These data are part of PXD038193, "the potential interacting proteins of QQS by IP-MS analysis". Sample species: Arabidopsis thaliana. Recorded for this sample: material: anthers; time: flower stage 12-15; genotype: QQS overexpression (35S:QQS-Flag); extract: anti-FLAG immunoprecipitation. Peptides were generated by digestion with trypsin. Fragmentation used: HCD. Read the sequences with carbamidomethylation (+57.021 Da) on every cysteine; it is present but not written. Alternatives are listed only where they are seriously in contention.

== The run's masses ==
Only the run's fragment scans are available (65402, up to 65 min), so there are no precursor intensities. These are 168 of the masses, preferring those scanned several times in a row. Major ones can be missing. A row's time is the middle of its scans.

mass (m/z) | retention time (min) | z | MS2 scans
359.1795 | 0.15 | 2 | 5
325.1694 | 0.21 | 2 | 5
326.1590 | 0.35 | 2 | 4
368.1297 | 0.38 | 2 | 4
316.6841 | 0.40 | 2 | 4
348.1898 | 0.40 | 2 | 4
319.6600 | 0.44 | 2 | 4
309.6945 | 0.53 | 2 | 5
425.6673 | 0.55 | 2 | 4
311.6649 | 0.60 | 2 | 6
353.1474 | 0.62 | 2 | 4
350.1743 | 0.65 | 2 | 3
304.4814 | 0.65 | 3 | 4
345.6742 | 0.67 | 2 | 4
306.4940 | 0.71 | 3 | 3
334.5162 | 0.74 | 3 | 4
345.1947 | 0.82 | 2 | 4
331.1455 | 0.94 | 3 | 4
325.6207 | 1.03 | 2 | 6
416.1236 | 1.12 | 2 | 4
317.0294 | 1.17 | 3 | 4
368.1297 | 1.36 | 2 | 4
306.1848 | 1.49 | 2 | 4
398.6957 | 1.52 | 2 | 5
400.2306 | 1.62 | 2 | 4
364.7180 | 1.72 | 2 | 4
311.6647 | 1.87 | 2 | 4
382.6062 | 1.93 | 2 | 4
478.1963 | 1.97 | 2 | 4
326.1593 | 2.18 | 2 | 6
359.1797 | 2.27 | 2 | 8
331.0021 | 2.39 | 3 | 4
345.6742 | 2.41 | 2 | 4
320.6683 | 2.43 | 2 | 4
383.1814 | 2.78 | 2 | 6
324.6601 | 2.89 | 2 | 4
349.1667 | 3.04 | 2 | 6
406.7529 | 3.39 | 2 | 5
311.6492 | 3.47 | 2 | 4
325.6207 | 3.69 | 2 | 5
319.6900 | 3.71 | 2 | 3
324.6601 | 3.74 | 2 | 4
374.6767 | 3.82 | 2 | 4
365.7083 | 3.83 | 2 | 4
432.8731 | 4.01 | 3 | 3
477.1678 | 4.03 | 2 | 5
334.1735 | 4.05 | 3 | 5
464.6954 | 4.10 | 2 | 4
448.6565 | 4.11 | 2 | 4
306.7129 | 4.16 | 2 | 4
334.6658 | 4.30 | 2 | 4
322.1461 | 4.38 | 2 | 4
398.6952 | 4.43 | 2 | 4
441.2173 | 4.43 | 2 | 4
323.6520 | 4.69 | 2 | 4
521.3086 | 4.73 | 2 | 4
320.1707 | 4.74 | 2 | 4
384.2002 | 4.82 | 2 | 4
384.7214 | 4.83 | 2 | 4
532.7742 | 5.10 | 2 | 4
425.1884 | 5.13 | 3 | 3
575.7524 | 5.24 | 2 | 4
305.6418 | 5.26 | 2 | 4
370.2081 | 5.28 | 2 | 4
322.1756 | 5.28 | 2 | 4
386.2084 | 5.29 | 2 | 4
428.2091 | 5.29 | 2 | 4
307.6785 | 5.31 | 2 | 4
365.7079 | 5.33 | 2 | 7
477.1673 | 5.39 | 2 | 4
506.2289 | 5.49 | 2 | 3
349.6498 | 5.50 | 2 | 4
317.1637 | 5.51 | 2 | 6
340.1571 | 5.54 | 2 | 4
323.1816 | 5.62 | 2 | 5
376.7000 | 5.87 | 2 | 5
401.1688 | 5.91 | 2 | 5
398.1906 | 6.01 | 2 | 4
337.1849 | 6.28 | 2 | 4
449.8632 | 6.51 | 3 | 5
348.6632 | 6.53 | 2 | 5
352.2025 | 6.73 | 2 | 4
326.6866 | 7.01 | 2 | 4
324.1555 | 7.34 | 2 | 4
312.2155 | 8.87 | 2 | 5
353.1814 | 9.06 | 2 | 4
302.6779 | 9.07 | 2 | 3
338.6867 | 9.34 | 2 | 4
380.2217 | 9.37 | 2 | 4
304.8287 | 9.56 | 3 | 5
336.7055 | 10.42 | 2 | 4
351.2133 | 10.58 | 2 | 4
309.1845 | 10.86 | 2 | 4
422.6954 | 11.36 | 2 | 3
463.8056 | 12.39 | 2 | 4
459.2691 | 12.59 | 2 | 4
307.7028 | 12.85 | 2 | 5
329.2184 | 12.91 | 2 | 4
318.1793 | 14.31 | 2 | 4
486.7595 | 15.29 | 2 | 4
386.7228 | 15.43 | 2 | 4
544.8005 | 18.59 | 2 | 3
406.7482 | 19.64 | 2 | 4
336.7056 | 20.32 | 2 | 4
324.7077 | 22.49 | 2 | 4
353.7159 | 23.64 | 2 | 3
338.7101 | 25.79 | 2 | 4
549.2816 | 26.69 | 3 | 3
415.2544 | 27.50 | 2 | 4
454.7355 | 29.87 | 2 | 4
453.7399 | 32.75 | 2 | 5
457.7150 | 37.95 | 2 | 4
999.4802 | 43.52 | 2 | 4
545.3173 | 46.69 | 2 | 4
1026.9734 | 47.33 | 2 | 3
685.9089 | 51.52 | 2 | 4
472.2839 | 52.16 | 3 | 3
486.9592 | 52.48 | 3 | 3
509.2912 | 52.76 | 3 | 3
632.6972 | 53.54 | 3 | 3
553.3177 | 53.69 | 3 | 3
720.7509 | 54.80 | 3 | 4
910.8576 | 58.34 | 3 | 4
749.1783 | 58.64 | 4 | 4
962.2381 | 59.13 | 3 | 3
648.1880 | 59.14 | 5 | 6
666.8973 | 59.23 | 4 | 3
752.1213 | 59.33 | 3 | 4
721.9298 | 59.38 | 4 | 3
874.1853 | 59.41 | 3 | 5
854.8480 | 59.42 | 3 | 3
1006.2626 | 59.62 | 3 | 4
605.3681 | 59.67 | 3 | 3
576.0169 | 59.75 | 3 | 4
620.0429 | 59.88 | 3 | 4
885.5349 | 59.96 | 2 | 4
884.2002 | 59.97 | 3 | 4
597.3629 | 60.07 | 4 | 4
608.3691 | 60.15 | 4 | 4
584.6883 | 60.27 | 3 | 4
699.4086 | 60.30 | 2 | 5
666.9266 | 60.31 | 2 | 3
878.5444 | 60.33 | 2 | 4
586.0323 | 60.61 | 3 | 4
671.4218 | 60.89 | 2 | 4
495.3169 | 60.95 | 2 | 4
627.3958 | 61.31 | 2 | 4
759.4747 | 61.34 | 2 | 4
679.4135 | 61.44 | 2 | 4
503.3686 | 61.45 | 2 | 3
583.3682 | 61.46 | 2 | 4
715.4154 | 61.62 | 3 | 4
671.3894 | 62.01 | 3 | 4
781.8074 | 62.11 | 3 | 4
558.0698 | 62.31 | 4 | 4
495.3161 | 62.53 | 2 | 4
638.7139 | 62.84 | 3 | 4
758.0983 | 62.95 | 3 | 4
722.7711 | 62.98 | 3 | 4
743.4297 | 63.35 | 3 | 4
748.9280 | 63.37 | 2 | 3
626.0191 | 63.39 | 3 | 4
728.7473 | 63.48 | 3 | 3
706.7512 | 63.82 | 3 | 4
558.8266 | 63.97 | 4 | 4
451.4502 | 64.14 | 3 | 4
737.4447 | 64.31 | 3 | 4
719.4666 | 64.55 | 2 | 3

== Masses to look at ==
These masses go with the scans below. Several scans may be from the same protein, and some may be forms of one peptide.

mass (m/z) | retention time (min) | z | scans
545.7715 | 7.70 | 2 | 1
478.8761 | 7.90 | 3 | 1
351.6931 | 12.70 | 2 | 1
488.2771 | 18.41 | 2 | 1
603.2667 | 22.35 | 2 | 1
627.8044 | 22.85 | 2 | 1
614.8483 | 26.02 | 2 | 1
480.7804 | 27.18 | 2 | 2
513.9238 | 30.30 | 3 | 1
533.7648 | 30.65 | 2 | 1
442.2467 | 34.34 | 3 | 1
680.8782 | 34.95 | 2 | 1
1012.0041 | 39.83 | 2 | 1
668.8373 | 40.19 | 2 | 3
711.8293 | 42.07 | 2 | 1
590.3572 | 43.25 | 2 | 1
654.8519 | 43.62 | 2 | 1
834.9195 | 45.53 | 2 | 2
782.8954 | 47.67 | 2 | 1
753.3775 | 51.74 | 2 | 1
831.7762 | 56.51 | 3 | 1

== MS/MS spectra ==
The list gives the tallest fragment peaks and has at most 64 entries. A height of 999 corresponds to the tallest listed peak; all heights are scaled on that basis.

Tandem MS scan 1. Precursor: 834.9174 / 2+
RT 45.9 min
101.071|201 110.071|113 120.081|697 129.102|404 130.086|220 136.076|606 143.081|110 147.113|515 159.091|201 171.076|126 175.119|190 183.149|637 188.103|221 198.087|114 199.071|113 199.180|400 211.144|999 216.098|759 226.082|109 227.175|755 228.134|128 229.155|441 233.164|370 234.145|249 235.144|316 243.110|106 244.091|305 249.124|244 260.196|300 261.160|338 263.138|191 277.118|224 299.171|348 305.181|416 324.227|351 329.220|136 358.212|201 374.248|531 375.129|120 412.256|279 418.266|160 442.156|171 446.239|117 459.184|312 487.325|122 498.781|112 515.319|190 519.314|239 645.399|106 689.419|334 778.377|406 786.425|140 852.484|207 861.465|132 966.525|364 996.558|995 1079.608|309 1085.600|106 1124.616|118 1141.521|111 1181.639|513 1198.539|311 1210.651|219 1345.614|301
Matched peaks: 129.102 y1-H2O, 130.086 y1-NH3, 136.076 Imm-Y, 147.113 y1, 188.103 a2, 198.087 b2-H2O, 199.071 b2-NH3, 216.098 b2, 234.145 y2, 305.181 y3, 418.266 y4, 442.156 b4-NH3, 459.184 b4, 519.314 y5, 689.419 y7, 852.484 y8, 966.525 y9, 1079.608 y10, 1210.651 y11
Proposed peptide: NTNEMLNYGLTIASK [near certain, 99%]
From: Protein EARLY-RESPONSIVE TO DEHYDRATION 7, chloroplastic (ERD7, O48832)
Looks chimeric with: IIFIGQPINAQVAQR (2+), giving 175.119 y1, 227.175 b2, 487.325 b4, 786.425 y7, 996.558 y9, 1124.616 y10, 1181.639 y11

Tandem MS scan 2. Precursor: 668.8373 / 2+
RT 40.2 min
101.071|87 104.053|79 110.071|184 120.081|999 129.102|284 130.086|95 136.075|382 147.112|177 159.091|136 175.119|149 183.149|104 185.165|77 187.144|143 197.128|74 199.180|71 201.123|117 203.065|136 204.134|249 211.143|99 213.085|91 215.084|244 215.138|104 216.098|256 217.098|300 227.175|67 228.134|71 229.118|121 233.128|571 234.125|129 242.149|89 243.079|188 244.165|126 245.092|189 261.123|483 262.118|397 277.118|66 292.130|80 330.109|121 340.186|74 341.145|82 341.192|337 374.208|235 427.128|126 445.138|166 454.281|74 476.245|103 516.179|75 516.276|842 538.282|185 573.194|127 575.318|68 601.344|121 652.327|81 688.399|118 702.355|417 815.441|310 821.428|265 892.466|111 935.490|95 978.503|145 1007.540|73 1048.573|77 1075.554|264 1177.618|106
Matched peaks: 101.071 Imm-Q, 120.081 Imm-F, 129.102 y1-H2O, 130.086 y1-NH3, 136.075 Imm-Y, 147.112 y1, 159.091 Imm-W, 234.125 a2, 245.092 b2-NH3, 262.118 b2, 374.208 PYL internal, 516.276 y5, 538.282 y9^2, 702.355 y6, 815.441 y7, 978.503 y8, 1075.554 y9
Proposed peptide: FNPYLWPSGQK [near certain, 99%]
From: Catalytic/ hydrolase (At2g35440, Q682E0)

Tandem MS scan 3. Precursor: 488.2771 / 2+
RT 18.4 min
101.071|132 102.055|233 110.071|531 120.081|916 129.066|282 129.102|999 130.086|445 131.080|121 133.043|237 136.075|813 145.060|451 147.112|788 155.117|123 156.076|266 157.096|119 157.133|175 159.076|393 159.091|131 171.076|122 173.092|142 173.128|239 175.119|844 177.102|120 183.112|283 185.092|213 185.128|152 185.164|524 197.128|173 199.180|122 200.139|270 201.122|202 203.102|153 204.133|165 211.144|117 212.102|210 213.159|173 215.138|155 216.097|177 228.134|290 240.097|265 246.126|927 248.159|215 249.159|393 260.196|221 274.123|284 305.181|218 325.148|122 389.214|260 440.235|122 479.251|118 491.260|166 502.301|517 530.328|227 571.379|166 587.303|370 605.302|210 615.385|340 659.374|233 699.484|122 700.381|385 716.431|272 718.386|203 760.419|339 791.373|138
Matched peaks: 131.080 a2, 159.076 b2, 175.119 y1, 389.214 y3, 502.301 y4, 615.385 y5, 716.431 y6
Proposed peptide: TGTTLIVDR [very likely, 90%]
From: Thymidylate kinase (ZEU1, Q0WW55)

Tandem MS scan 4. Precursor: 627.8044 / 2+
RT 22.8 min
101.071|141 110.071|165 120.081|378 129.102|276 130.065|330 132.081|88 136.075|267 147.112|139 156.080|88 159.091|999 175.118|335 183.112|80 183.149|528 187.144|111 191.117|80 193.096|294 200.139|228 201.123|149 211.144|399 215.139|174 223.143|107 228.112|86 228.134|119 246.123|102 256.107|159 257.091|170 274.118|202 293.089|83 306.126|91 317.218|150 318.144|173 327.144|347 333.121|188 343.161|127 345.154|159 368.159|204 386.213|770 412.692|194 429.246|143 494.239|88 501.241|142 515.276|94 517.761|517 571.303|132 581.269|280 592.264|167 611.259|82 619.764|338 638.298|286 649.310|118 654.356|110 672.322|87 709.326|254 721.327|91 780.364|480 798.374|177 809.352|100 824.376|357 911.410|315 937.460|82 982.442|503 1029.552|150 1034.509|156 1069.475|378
Matched peaks: 110.071 Imm-H, 136.075 Imm-Y, 159.091 Imm-W, 175.118 y1, 193.096 a2, 318.144 b3, 386.213 y3, 412.692 y6^2, 501.241 y4, 517.761 y8^2, 638.298 y5, 649.310 PIWHD internal, 824.376 y6, 937.460 y7, 1034.509 y8
Proposed peptide: GYPIWHDPNR [near certain, 99%]
From: Glycerate dehydrogenase HPR, peroxisomal (HPR, Q9C9W5)

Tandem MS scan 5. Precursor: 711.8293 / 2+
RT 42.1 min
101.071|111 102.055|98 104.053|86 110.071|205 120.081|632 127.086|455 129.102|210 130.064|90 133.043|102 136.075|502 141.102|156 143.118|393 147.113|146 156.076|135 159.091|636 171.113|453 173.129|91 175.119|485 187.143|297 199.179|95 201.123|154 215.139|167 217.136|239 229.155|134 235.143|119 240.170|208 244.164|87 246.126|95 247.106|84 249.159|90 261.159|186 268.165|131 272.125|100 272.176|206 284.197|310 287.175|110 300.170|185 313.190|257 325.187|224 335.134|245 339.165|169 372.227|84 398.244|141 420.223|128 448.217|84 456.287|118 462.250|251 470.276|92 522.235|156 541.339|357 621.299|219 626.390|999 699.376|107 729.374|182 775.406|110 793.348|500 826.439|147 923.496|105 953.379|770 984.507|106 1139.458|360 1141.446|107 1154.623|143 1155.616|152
Matched peaks: 104.053 Imm-M, 133.043 Imm-C(cam), 143.118 a2, 159.091 Imm-W, 171.113 b2, 175.119 y1, 272.125 GDV internal, 284.197 b3, 470.276 b4, 522.235 y4, 621.299 y5, 793.348 y7, 953.379 y8, 1139.458 y9
Proposed peptide: GILWCGDVTMDR [near certain, 99%]
From: Protein EARLY-RESPONSIVE TO DEHYDRATION 7, chloroplastic (ERD7, O48832)

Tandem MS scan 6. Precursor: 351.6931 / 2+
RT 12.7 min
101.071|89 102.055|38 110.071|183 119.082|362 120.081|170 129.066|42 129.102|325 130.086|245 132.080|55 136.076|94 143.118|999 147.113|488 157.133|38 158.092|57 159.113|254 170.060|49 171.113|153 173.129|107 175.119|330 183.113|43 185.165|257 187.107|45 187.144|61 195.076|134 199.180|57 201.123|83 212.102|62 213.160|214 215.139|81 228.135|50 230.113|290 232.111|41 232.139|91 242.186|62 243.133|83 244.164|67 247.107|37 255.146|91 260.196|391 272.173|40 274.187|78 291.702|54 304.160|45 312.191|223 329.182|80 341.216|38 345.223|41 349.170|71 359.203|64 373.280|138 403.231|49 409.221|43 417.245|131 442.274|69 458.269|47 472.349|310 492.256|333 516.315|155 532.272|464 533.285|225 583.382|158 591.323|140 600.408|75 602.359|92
Matched peaks: nothing assigned
Proposed peptide: none found

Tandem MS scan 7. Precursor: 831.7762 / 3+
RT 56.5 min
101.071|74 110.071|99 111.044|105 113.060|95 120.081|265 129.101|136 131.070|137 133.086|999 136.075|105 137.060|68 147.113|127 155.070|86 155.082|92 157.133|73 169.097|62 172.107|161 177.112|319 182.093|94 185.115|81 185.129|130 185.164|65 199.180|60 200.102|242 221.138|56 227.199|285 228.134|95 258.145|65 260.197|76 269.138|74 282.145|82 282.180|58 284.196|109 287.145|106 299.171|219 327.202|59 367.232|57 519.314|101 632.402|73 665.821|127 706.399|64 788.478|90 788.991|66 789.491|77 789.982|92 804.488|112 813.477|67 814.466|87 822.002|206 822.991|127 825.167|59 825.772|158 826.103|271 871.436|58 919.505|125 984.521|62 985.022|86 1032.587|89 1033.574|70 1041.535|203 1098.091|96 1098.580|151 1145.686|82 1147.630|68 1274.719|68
Matched peaks: 101.071 a1, 110.071 Imm-H, 129.101 y1-H2O, 147.113 y1, 172.107 a2, 182.093 b2-H2O, 200.102 b2, 260.197 y2, 282.145 b3-NH3, 284.196 AVI internal, 299.171 b3, 327.202 VIN internal, 519.314 y5, 632.402 y6, 665.821 b12-H2O^2, 706.399 y13^2, 804.488 y8, 825.772 prec-H2O^3, 826.103 prec-NH3^3, 919.505 y9, 984.521 y18^2, 985.022 y18^2 iso1, 1032.587 y10, 1041.535 y19^2, 1098.091 y20^2, 1145.686 y11, 1147.630 y21^2, 1274.719 y12
Proposed peptide: QAVINNLEEAHELIDTAISTALK [near certain, 99%]
From: Pyruvate decarboxylase 2 (PDC2, Q9FFT4)

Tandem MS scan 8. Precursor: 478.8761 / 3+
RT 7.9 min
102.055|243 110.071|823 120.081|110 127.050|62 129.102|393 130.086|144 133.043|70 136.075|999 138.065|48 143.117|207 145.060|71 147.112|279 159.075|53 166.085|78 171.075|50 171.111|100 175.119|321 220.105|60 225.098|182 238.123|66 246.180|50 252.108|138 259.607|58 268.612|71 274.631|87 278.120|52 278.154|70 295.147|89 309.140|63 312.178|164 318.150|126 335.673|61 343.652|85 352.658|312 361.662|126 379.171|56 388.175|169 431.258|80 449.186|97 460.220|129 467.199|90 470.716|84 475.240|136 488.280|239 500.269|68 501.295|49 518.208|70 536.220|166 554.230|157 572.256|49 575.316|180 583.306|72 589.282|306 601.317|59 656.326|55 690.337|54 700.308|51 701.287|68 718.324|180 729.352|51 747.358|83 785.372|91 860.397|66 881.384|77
Matched peaks: 102.055 Imm-E, 110.071 Imm-H, 136.075 Imm-Y, 175.119 y1, 225.098 b4-H2O^2, 238.123 y3^2, 252.108 b2, 268.612 b5-H2O^2, 295.147 y4^2, 312.178 y2, 449.186 b4-H2O, 467.199 b4, 475.240 y3, 536.220 b5-H2O, 554.230 b5, 572.256 y4-NH3, 589.282 y4, 700.308 y5-H2O, 718.324 y5, 881.384 y6
Proposed peptide: HNNTSYENYHR [near certain, 99%]
From: Pyruvate decarboxylase 2 (PDC2, Q9FFT4)
Looks chimeric with: KLEETSGDSGANVK (3+), giving 147.112 y1, 246.180 y2, 431.258 y4, 488.280 y5, 500.269 b4, 575.316 y6, 601.317 b5, 690.337 y7, 747.358 y8, 860.397 b8

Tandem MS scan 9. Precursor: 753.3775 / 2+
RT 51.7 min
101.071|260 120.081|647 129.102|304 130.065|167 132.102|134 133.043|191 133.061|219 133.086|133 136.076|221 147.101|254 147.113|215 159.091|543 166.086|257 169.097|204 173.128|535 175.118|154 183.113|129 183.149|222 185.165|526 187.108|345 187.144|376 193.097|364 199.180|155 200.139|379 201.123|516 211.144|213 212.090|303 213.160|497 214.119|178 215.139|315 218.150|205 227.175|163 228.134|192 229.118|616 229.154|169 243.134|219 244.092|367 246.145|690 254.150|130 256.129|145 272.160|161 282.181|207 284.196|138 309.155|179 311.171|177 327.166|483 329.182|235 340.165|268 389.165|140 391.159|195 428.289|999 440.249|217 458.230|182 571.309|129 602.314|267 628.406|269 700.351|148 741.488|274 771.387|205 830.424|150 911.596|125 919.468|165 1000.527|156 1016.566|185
Matched peaks: 101.071 Imm-Q, 120.081 Imm-F, 132.102 y1, 187.144 a2, 215.139 b2, 228.134 y2-H2O, 229.118 y2-NH3, 244.092 GDA internal, 246.145 y2, 254.150 b3-H2O, 272.160 b3, 391.159 FDQ internal, 571.309 b6, 700.351 b7, 771.387 b8
Proposed peptide: LTGDALEAFDQVNI [near certain, 99%]
From: GCN5-related N-acetyltransferase 8 (GNAT8, Q9ZV06)

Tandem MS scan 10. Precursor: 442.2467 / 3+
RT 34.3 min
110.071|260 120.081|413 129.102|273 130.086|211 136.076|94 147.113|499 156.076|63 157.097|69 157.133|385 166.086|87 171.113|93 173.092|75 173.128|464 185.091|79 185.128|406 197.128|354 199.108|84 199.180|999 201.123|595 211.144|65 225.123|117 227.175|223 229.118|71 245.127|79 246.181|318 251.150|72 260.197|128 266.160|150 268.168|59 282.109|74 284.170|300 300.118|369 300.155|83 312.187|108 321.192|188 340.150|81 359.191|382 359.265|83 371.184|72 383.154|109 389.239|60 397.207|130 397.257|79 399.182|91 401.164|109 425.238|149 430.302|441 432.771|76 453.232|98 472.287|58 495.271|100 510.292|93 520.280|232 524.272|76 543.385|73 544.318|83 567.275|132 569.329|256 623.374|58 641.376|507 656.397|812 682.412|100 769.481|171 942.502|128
Matched peaks: 110.071 Imm-H, 120.081 Imm-F, 129.102 y1-H2O, 130.086 y1-NH3, 147.113 y1, 157.133 a2, 185.128 b2, 266.160 y2-H2O, 268.168 b3-H2O, 282.109 PSD-H2O internal, 284.170 y2, 300.118 PSD internal, 321.192 y5^2, 397.257 y3, 401.164 TPSD internal, 495.271 PFIH internal, 520.280 y9^2, 544.318 y4, 567.275 b6-H2O, 641.376 y5, 942.502 y8
Proposed peptide: LATPSDVPFIHK [near certain, 99%]
From: GCN5-related N-acetyltransferase 8 (GNAT8, Q9ZV06)

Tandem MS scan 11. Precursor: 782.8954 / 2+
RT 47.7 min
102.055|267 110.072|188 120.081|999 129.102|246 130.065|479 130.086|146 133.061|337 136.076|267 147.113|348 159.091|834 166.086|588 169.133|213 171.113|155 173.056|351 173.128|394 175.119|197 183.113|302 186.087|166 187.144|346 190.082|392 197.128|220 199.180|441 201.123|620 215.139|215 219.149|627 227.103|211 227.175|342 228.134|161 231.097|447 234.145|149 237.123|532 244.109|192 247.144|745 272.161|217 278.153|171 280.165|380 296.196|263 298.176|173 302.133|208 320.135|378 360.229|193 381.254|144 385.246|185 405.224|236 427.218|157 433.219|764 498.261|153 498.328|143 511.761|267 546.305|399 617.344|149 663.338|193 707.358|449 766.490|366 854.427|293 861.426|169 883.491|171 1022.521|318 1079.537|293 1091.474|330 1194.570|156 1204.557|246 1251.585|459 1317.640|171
Matched peaks: 120.081 Imm-F, 129.102 y1-H2O, 130.086 y1-NH3, 147.113 y1, 173.128 a2, 183.113 b2-H2O, 201.123 b2, 272.161 TIG internal, 278.153 y2, 296.196 b3-H2O, 511.761 y9^2, 707.358 y6, 854.427 y7, 1022.521 y9, 1079.537 y10, 1194.570 y11, 1251.585 y12
Proposed peptide: VTIGN(deam)GPAFGCVLMK [near certain, 99%]
From: Pyruvate decarboxylase 2 (PDC2, Q9FFT4)

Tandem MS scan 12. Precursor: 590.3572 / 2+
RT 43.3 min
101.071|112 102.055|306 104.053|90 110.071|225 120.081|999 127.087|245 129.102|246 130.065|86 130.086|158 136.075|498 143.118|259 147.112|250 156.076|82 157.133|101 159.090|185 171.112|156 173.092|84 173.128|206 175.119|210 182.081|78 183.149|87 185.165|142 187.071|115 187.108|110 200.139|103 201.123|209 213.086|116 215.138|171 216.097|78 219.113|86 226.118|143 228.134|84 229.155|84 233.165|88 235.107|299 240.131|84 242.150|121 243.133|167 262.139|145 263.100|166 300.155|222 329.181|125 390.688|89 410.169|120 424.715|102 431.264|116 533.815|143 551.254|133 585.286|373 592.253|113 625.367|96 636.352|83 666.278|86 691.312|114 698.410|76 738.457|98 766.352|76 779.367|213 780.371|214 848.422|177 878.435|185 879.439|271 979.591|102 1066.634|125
Matched peaks: 110.071 Imm-H, 129.102 y1-H2O, 130.086 y1-NH3, 147.112 y1, 173.128 a2, 201.123 b2, 240.131 b3-H2O, 262.139 y2, 329.181 b4, 533.815 y10^2, 625.367 y5, 979.591 y9
Proposed peptide: ISGAILHLIDK [near certain, 99%]
From: Protein EARLY-RESPONSIVE TO DEHYDRATION 7, chloroplastic (ERD7, O48832)

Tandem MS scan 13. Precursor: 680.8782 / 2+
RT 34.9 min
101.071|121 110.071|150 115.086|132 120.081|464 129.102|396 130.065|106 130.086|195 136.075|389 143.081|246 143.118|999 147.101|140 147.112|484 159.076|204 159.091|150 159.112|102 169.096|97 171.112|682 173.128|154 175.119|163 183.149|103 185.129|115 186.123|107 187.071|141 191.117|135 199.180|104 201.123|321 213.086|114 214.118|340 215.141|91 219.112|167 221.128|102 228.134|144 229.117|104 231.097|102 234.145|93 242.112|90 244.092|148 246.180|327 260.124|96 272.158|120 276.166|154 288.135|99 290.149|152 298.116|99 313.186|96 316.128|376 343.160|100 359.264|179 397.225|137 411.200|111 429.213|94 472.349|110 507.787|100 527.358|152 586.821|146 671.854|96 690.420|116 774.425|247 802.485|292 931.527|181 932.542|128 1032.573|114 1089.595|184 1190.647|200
Matched peaks: 129.102 y1-H2O, 130.086 y1-NH3, 143.118 a2, 147.112 y1, 171.112 b2, 242.112 TGT-H2O internal, 246.180 y2, 260.124 TGT internal, 272.158 b3, 359.264 y3, 472.349 y4, 507.787 y9-H2O^2, 586.821 y11-H2O^2, 802.485 y7, 931.527 y8, 1032.573 y9, 1089.595 y10, 1190.647 y11
Proposed peptide: AVTGTEGCLLIVK [near certain, 99%]
From: Glutamate decarboxylase (AT9943_LOCUS11328, A0A7G2ER20)

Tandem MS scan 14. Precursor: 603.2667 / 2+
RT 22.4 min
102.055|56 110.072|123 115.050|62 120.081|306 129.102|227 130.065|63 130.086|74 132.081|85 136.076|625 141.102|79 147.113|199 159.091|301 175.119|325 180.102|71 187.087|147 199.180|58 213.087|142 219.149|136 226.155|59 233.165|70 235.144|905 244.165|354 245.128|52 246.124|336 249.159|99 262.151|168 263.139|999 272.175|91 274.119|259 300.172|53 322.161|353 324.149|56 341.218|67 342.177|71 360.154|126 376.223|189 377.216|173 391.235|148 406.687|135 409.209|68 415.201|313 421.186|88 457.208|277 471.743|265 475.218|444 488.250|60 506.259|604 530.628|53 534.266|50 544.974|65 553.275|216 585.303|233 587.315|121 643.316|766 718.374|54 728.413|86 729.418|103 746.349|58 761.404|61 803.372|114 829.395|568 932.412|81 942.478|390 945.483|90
Matched peaks: 102.055 Imm-E, 129.102 y1-H2O, 130.086 y1-NH3, 147.113 y1, 159.091 Imm-W, 246.124 a2, 274.119 b2, 421.186 y3, 534.266 y4, 746.349 y6, 803.372 y7, 932.412 y8
Proposed peptide: SWEGPDICNK [very likely, 90%]
From: At1g49750 (At1g49750, Q9FXA1)
Looks chimeric with: VYLWHETTR (2+), giving 175.119 y1, 263.139 b2, 376.223 b3, 377.216 y3, 506.259 y4, 643.316 y5, 829.395 y6, 942.478 y7

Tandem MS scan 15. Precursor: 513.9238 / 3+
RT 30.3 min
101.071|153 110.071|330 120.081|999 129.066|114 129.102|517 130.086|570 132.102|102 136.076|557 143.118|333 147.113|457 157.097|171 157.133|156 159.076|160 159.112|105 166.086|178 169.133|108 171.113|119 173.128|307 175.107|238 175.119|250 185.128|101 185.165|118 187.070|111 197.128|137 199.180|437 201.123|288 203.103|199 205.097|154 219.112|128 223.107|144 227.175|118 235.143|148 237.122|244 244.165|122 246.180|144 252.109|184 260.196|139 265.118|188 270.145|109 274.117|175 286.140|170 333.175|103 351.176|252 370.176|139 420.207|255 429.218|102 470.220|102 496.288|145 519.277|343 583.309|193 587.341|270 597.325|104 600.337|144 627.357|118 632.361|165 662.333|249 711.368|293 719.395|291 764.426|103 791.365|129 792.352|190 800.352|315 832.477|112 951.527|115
Matched peaks: 101.071 Imm-Q, 129.102 y1-H2O, 130.086 y1-NH3, 136.076 Imm-Y, 147.113 y1, 237.122 a2, 246.180 y2, 265.118 b2, 662.333 y6
Proposed peptide: TYISGDQLSVDDVK [very likely, 90%]
From: Elongation factor 1-beta 2 (At5g19510, Q9SCX3) (or a close relative)

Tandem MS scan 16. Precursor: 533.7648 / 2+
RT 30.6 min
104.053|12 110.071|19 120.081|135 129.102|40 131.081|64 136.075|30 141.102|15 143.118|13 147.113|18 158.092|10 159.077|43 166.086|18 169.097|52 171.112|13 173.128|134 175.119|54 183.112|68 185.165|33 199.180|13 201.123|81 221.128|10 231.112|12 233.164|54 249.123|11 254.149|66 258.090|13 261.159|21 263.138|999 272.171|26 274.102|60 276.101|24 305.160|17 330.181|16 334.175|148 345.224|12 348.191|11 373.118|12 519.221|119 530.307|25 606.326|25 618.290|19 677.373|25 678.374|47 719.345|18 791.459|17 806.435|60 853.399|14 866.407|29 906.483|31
Matched peaks: 120.081 Imm-F, 129.102 y1-H2O, 147.113 y1, 173.128 a2, 183.112 b2-H2O, 201.123 b2, 330.181 b3-H2O, 348.191 b3, 373.118 PCD internal, 519.221 y4, 618.290 y5, 719.345 y6, 866.407 y7
Proposed peptide: SLFTVPCDK [near certain, 99%]
From: At1g49750 (At1g49750, Q9FXA1)

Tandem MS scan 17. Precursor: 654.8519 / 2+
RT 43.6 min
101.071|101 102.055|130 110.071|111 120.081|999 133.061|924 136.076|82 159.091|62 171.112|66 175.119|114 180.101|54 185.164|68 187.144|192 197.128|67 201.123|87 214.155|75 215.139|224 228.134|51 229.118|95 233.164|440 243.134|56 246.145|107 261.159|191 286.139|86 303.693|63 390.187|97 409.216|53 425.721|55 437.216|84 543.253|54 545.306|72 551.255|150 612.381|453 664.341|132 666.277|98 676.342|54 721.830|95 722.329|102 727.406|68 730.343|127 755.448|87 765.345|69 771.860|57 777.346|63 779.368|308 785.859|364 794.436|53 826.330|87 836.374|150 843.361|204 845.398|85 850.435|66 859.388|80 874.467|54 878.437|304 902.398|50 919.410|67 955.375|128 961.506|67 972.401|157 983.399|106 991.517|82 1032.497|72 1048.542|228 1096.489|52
Matched peaks: 101.071 Imm-Q, 120.081 Imm-F, 175.119 y1, 233.164 a2, 261.159 b2, 612.381 y5, 727.406 y6, 874.467 y7, 961.506 y8, 1048.542 y9
Proposed peptide: LFSSFDPVIQR [near certain, 99%]
From: CLIP-associated protein (CLASP, Q8RWY6)

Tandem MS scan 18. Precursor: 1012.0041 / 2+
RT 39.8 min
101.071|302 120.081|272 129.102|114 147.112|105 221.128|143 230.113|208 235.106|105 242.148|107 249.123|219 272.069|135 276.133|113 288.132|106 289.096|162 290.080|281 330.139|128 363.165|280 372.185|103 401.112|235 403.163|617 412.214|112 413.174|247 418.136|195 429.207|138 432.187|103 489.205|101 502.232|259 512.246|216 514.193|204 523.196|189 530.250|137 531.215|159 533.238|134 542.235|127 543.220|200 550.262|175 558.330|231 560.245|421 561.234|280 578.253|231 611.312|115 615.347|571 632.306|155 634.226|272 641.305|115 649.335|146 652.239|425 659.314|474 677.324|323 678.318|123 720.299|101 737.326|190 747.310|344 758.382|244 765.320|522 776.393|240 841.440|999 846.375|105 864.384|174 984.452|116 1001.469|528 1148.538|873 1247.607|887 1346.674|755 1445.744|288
Matched peaks: 101.071 Imm-Q, 120.081 Imm-F, 129.102 y1-H2O, 147.112 y1, 221.128 a2, 249.123 b2, 288.132 b3-H2O, 432.187 b5-H2O, 489.205 b6-H2O, 550.262 a7, 560.245 b7-H2O, 578.253 b7, 615.347 y6, 659.314 b8-H2O, 677.324 b8, 758.382 b9-H2O, 776.393 b9, 841.440 y8, 984.452 y9-NH3, 1001.469 y9, 1148.538 y10, 1247.607 y11, 1346.674 y12, 1445.744 y13
Proposed peptide: FTGSGGAVVVFCPEGPSQVK [near certain, 98%]
From: Glucuronokinase 1 (GLCAK1, Q93ZC9) (or a close relative)

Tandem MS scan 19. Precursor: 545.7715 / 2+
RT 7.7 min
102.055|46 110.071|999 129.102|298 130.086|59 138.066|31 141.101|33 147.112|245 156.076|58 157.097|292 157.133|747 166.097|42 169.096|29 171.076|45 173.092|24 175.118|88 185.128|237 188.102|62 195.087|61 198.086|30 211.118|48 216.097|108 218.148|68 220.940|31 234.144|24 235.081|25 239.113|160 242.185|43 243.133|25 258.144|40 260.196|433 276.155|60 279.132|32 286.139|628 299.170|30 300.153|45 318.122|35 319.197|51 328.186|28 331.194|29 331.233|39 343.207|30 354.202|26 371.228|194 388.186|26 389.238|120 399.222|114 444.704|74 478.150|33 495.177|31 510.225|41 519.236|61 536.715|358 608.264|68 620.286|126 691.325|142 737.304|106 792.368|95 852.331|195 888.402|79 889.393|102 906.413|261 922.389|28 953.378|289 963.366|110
Matched peaks: 102.055 Imm-E, 129.102 y1-H2O, 130.086 y1-NH3, 147.112 y1, 157.133 a2, 185.128 b2, 258.144 y2-H2O, 276.155 y2, 299.170 b3, 444.704 y8-H2O^2, 519.236 y4, 620.286 y5, 691.325 y6, 792.368 y7, 888.402 y8-H2O, 889.393 y8-NH3, 906.413 y8
Proposed peptide: AINTATNEEK [near certain, 99%]
From: Pyruvate decarboxylase 2 (PDC2, Q9FFT4)

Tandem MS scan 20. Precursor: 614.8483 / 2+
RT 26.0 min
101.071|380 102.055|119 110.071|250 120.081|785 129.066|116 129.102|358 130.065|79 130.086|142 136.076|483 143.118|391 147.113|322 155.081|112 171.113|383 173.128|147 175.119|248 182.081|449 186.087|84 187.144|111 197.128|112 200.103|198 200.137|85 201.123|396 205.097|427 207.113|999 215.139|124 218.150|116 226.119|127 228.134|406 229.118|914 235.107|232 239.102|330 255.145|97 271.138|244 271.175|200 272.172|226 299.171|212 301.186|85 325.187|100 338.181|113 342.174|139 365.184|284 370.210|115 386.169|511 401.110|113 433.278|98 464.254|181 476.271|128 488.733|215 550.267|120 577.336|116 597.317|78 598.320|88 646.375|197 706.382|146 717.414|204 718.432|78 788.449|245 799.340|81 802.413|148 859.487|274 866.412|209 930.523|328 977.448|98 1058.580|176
Matched peaks: 102.055 Imm-E, 129.102 y1-H2O, 130.086 y1-NH3, 143.118 a2, 147.113 y1, 171.113 b2, 200.103 AGA internal, 200.137 a3, 228.134 b3, 271.138 AGAA internal, 271.175 a4, 299.171 b4, 370.210 b5, 476.271 y4, 646.375 y6, 717.414 y7, 788.449 y8, 859.487 y9, 930.523 y10, 1058.580 y12
Proposed peptide: VAGAAAAAGLSLEK [near certain, 99%]
From: Glutamate decarboxylase (AT9943_LOCUS11328, A0A7G2ER20)
Looks chimeric with: SFQCELVM(ox)AK (2+), giving 218.150 y2, 235.107 b2, 365.184 y3, 464.254 y4, 577.336 y5, 706.382 y6, 866.412 y7

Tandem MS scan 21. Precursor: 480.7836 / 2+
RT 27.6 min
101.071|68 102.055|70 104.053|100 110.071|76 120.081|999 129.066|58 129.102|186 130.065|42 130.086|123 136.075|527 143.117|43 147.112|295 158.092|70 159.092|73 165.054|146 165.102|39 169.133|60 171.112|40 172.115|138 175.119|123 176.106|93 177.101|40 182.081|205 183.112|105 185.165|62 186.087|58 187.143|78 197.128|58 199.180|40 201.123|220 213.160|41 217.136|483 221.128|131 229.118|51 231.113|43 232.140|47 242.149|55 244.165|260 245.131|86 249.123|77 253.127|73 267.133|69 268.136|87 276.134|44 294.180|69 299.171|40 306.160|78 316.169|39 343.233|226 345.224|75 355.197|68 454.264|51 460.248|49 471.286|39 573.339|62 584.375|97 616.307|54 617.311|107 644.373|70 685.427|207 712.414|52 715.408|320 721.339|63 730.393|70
Matched peaks: 101.071 a2, 120.081 Imm-F, 129.066 b2, 129.102 y1-H2O, 130.086 y1-NH3, 147.112 y1, 276.134 b3, 343.233 y3, 454.264 y4-NH3, 471.286 y4, 584.375 y5, 685.427 y6
Proposed peptide: AGFTLQPVK [very likely, 90%]
From: Glucuronokinase 1 (GLCAK1, Q93ZC9)
Looks chimeric with: MIAAIDAVR (2+), giving 175.119 y1, 245.131 b2, 316.169 b3, 345.224 y3, 460.248 y4, 644.373 y6, 715.408 y7

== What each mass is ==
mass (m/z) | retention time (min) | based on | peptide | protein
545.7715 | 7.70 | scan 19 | AINTATNEEK | PDC2
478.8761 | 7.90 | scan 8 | HNNTSYENYHR | PDC2
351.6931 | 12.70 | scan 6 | unassigned | -
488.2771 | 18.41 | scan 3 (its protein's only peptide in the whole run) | TGTTLIVDR | ZEU1 (rests on one peptide)
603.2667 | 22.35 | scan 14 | SWEGPDICNK | At1g49750 (Q9FXA1)
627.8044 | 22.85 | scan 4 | GYPIWHDPNR | HPR
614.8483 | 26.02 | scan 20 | VAGAAAAAGLSLEK | Glutamate decarboxylase (A0A7G2ER20)
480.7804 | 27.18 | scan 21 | AGFTLQPVK | GLCAK1
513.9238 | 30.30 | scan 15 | TYISGDQLSVDDVK | At5g19510 (or a close relative)
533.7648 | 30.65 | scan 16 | SLFTVPCDK | At1g49750 (Q9FXA1)
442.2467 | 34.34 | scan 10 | LATPSDVPFIHK | GNAT8
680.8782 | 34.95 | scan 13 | AVTGTEGCLLIVK | Glutamate decarboxylase (A0A7G2ER20)
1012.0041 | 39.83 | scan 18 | FTGSGGAVVVFCPEGPSQVK | GLCAK1 (or a close relative)
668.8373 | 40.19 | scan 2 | FNPYLWPSGQK | Catalytic/ hydrolase (Q682E0)
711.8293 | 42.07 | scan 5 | GILWCGDVTMDR | ERD7
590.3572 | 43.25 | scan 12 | ISGAILHLIDK | ERD7
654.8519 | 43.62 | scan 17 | LFSSFDPVIQR | CLASP
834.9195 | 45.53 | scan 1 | NTNEMLNYGLTIASK | ERD7
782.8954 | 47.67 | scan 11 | VTIGN(deam)GPAFGCVLMK | PDC2
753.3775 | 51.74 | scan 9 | LTGDALEAFDQVNI | GNAT8
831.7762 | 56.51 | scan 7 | QAVINNLEEAHELIDTAISTALK | PDC2

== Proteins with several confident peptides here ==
- Scans 1, 5 and 12: 3 peptides of Protein EARLY-RESPONSIVE TO DEHYDRATION 7, chloroplastic (ERD7, O48832). These scans cover residues 75-85, 161-175 and 268-279 of its 452 residues.
- Scans 7, 8, 11 and 19: 4 peptides of Pyruvate decarboxylase 2 (PDC2, Q9FFT4). These scans cover residues 177-199, 356-370, 382-392 and 561-570 of its 607 residues.
- Scans 9 and 10: 2 peptides of GCN5-related N-acetyltransferase 8 (GNAT8, Q9ZV06). These scans cover residues 36-47 and 223-236 of its 236 residues.
- Scans 13 and 20: 2 peptides of Glutamate decarboxylase (AT9943_LOCUS11328, A0A7G2ER20). These scans cover residues 118-130 and 185-198 of its 1102 residues.
- Scans 14 and 16: 2 peptides of At1g49750 (At1g49750, Q9FXA1). These scans cover residues 145-154 and 450-458 of its 494 residues.
- Scans 18 and 21: 2 peptides of Glucuronokinase 1 (GLCAK1, Q93ZC9). These scans cover residues 312-331 and 340-348 of its 362 residues. 1 of the peptides could also come from a close relative.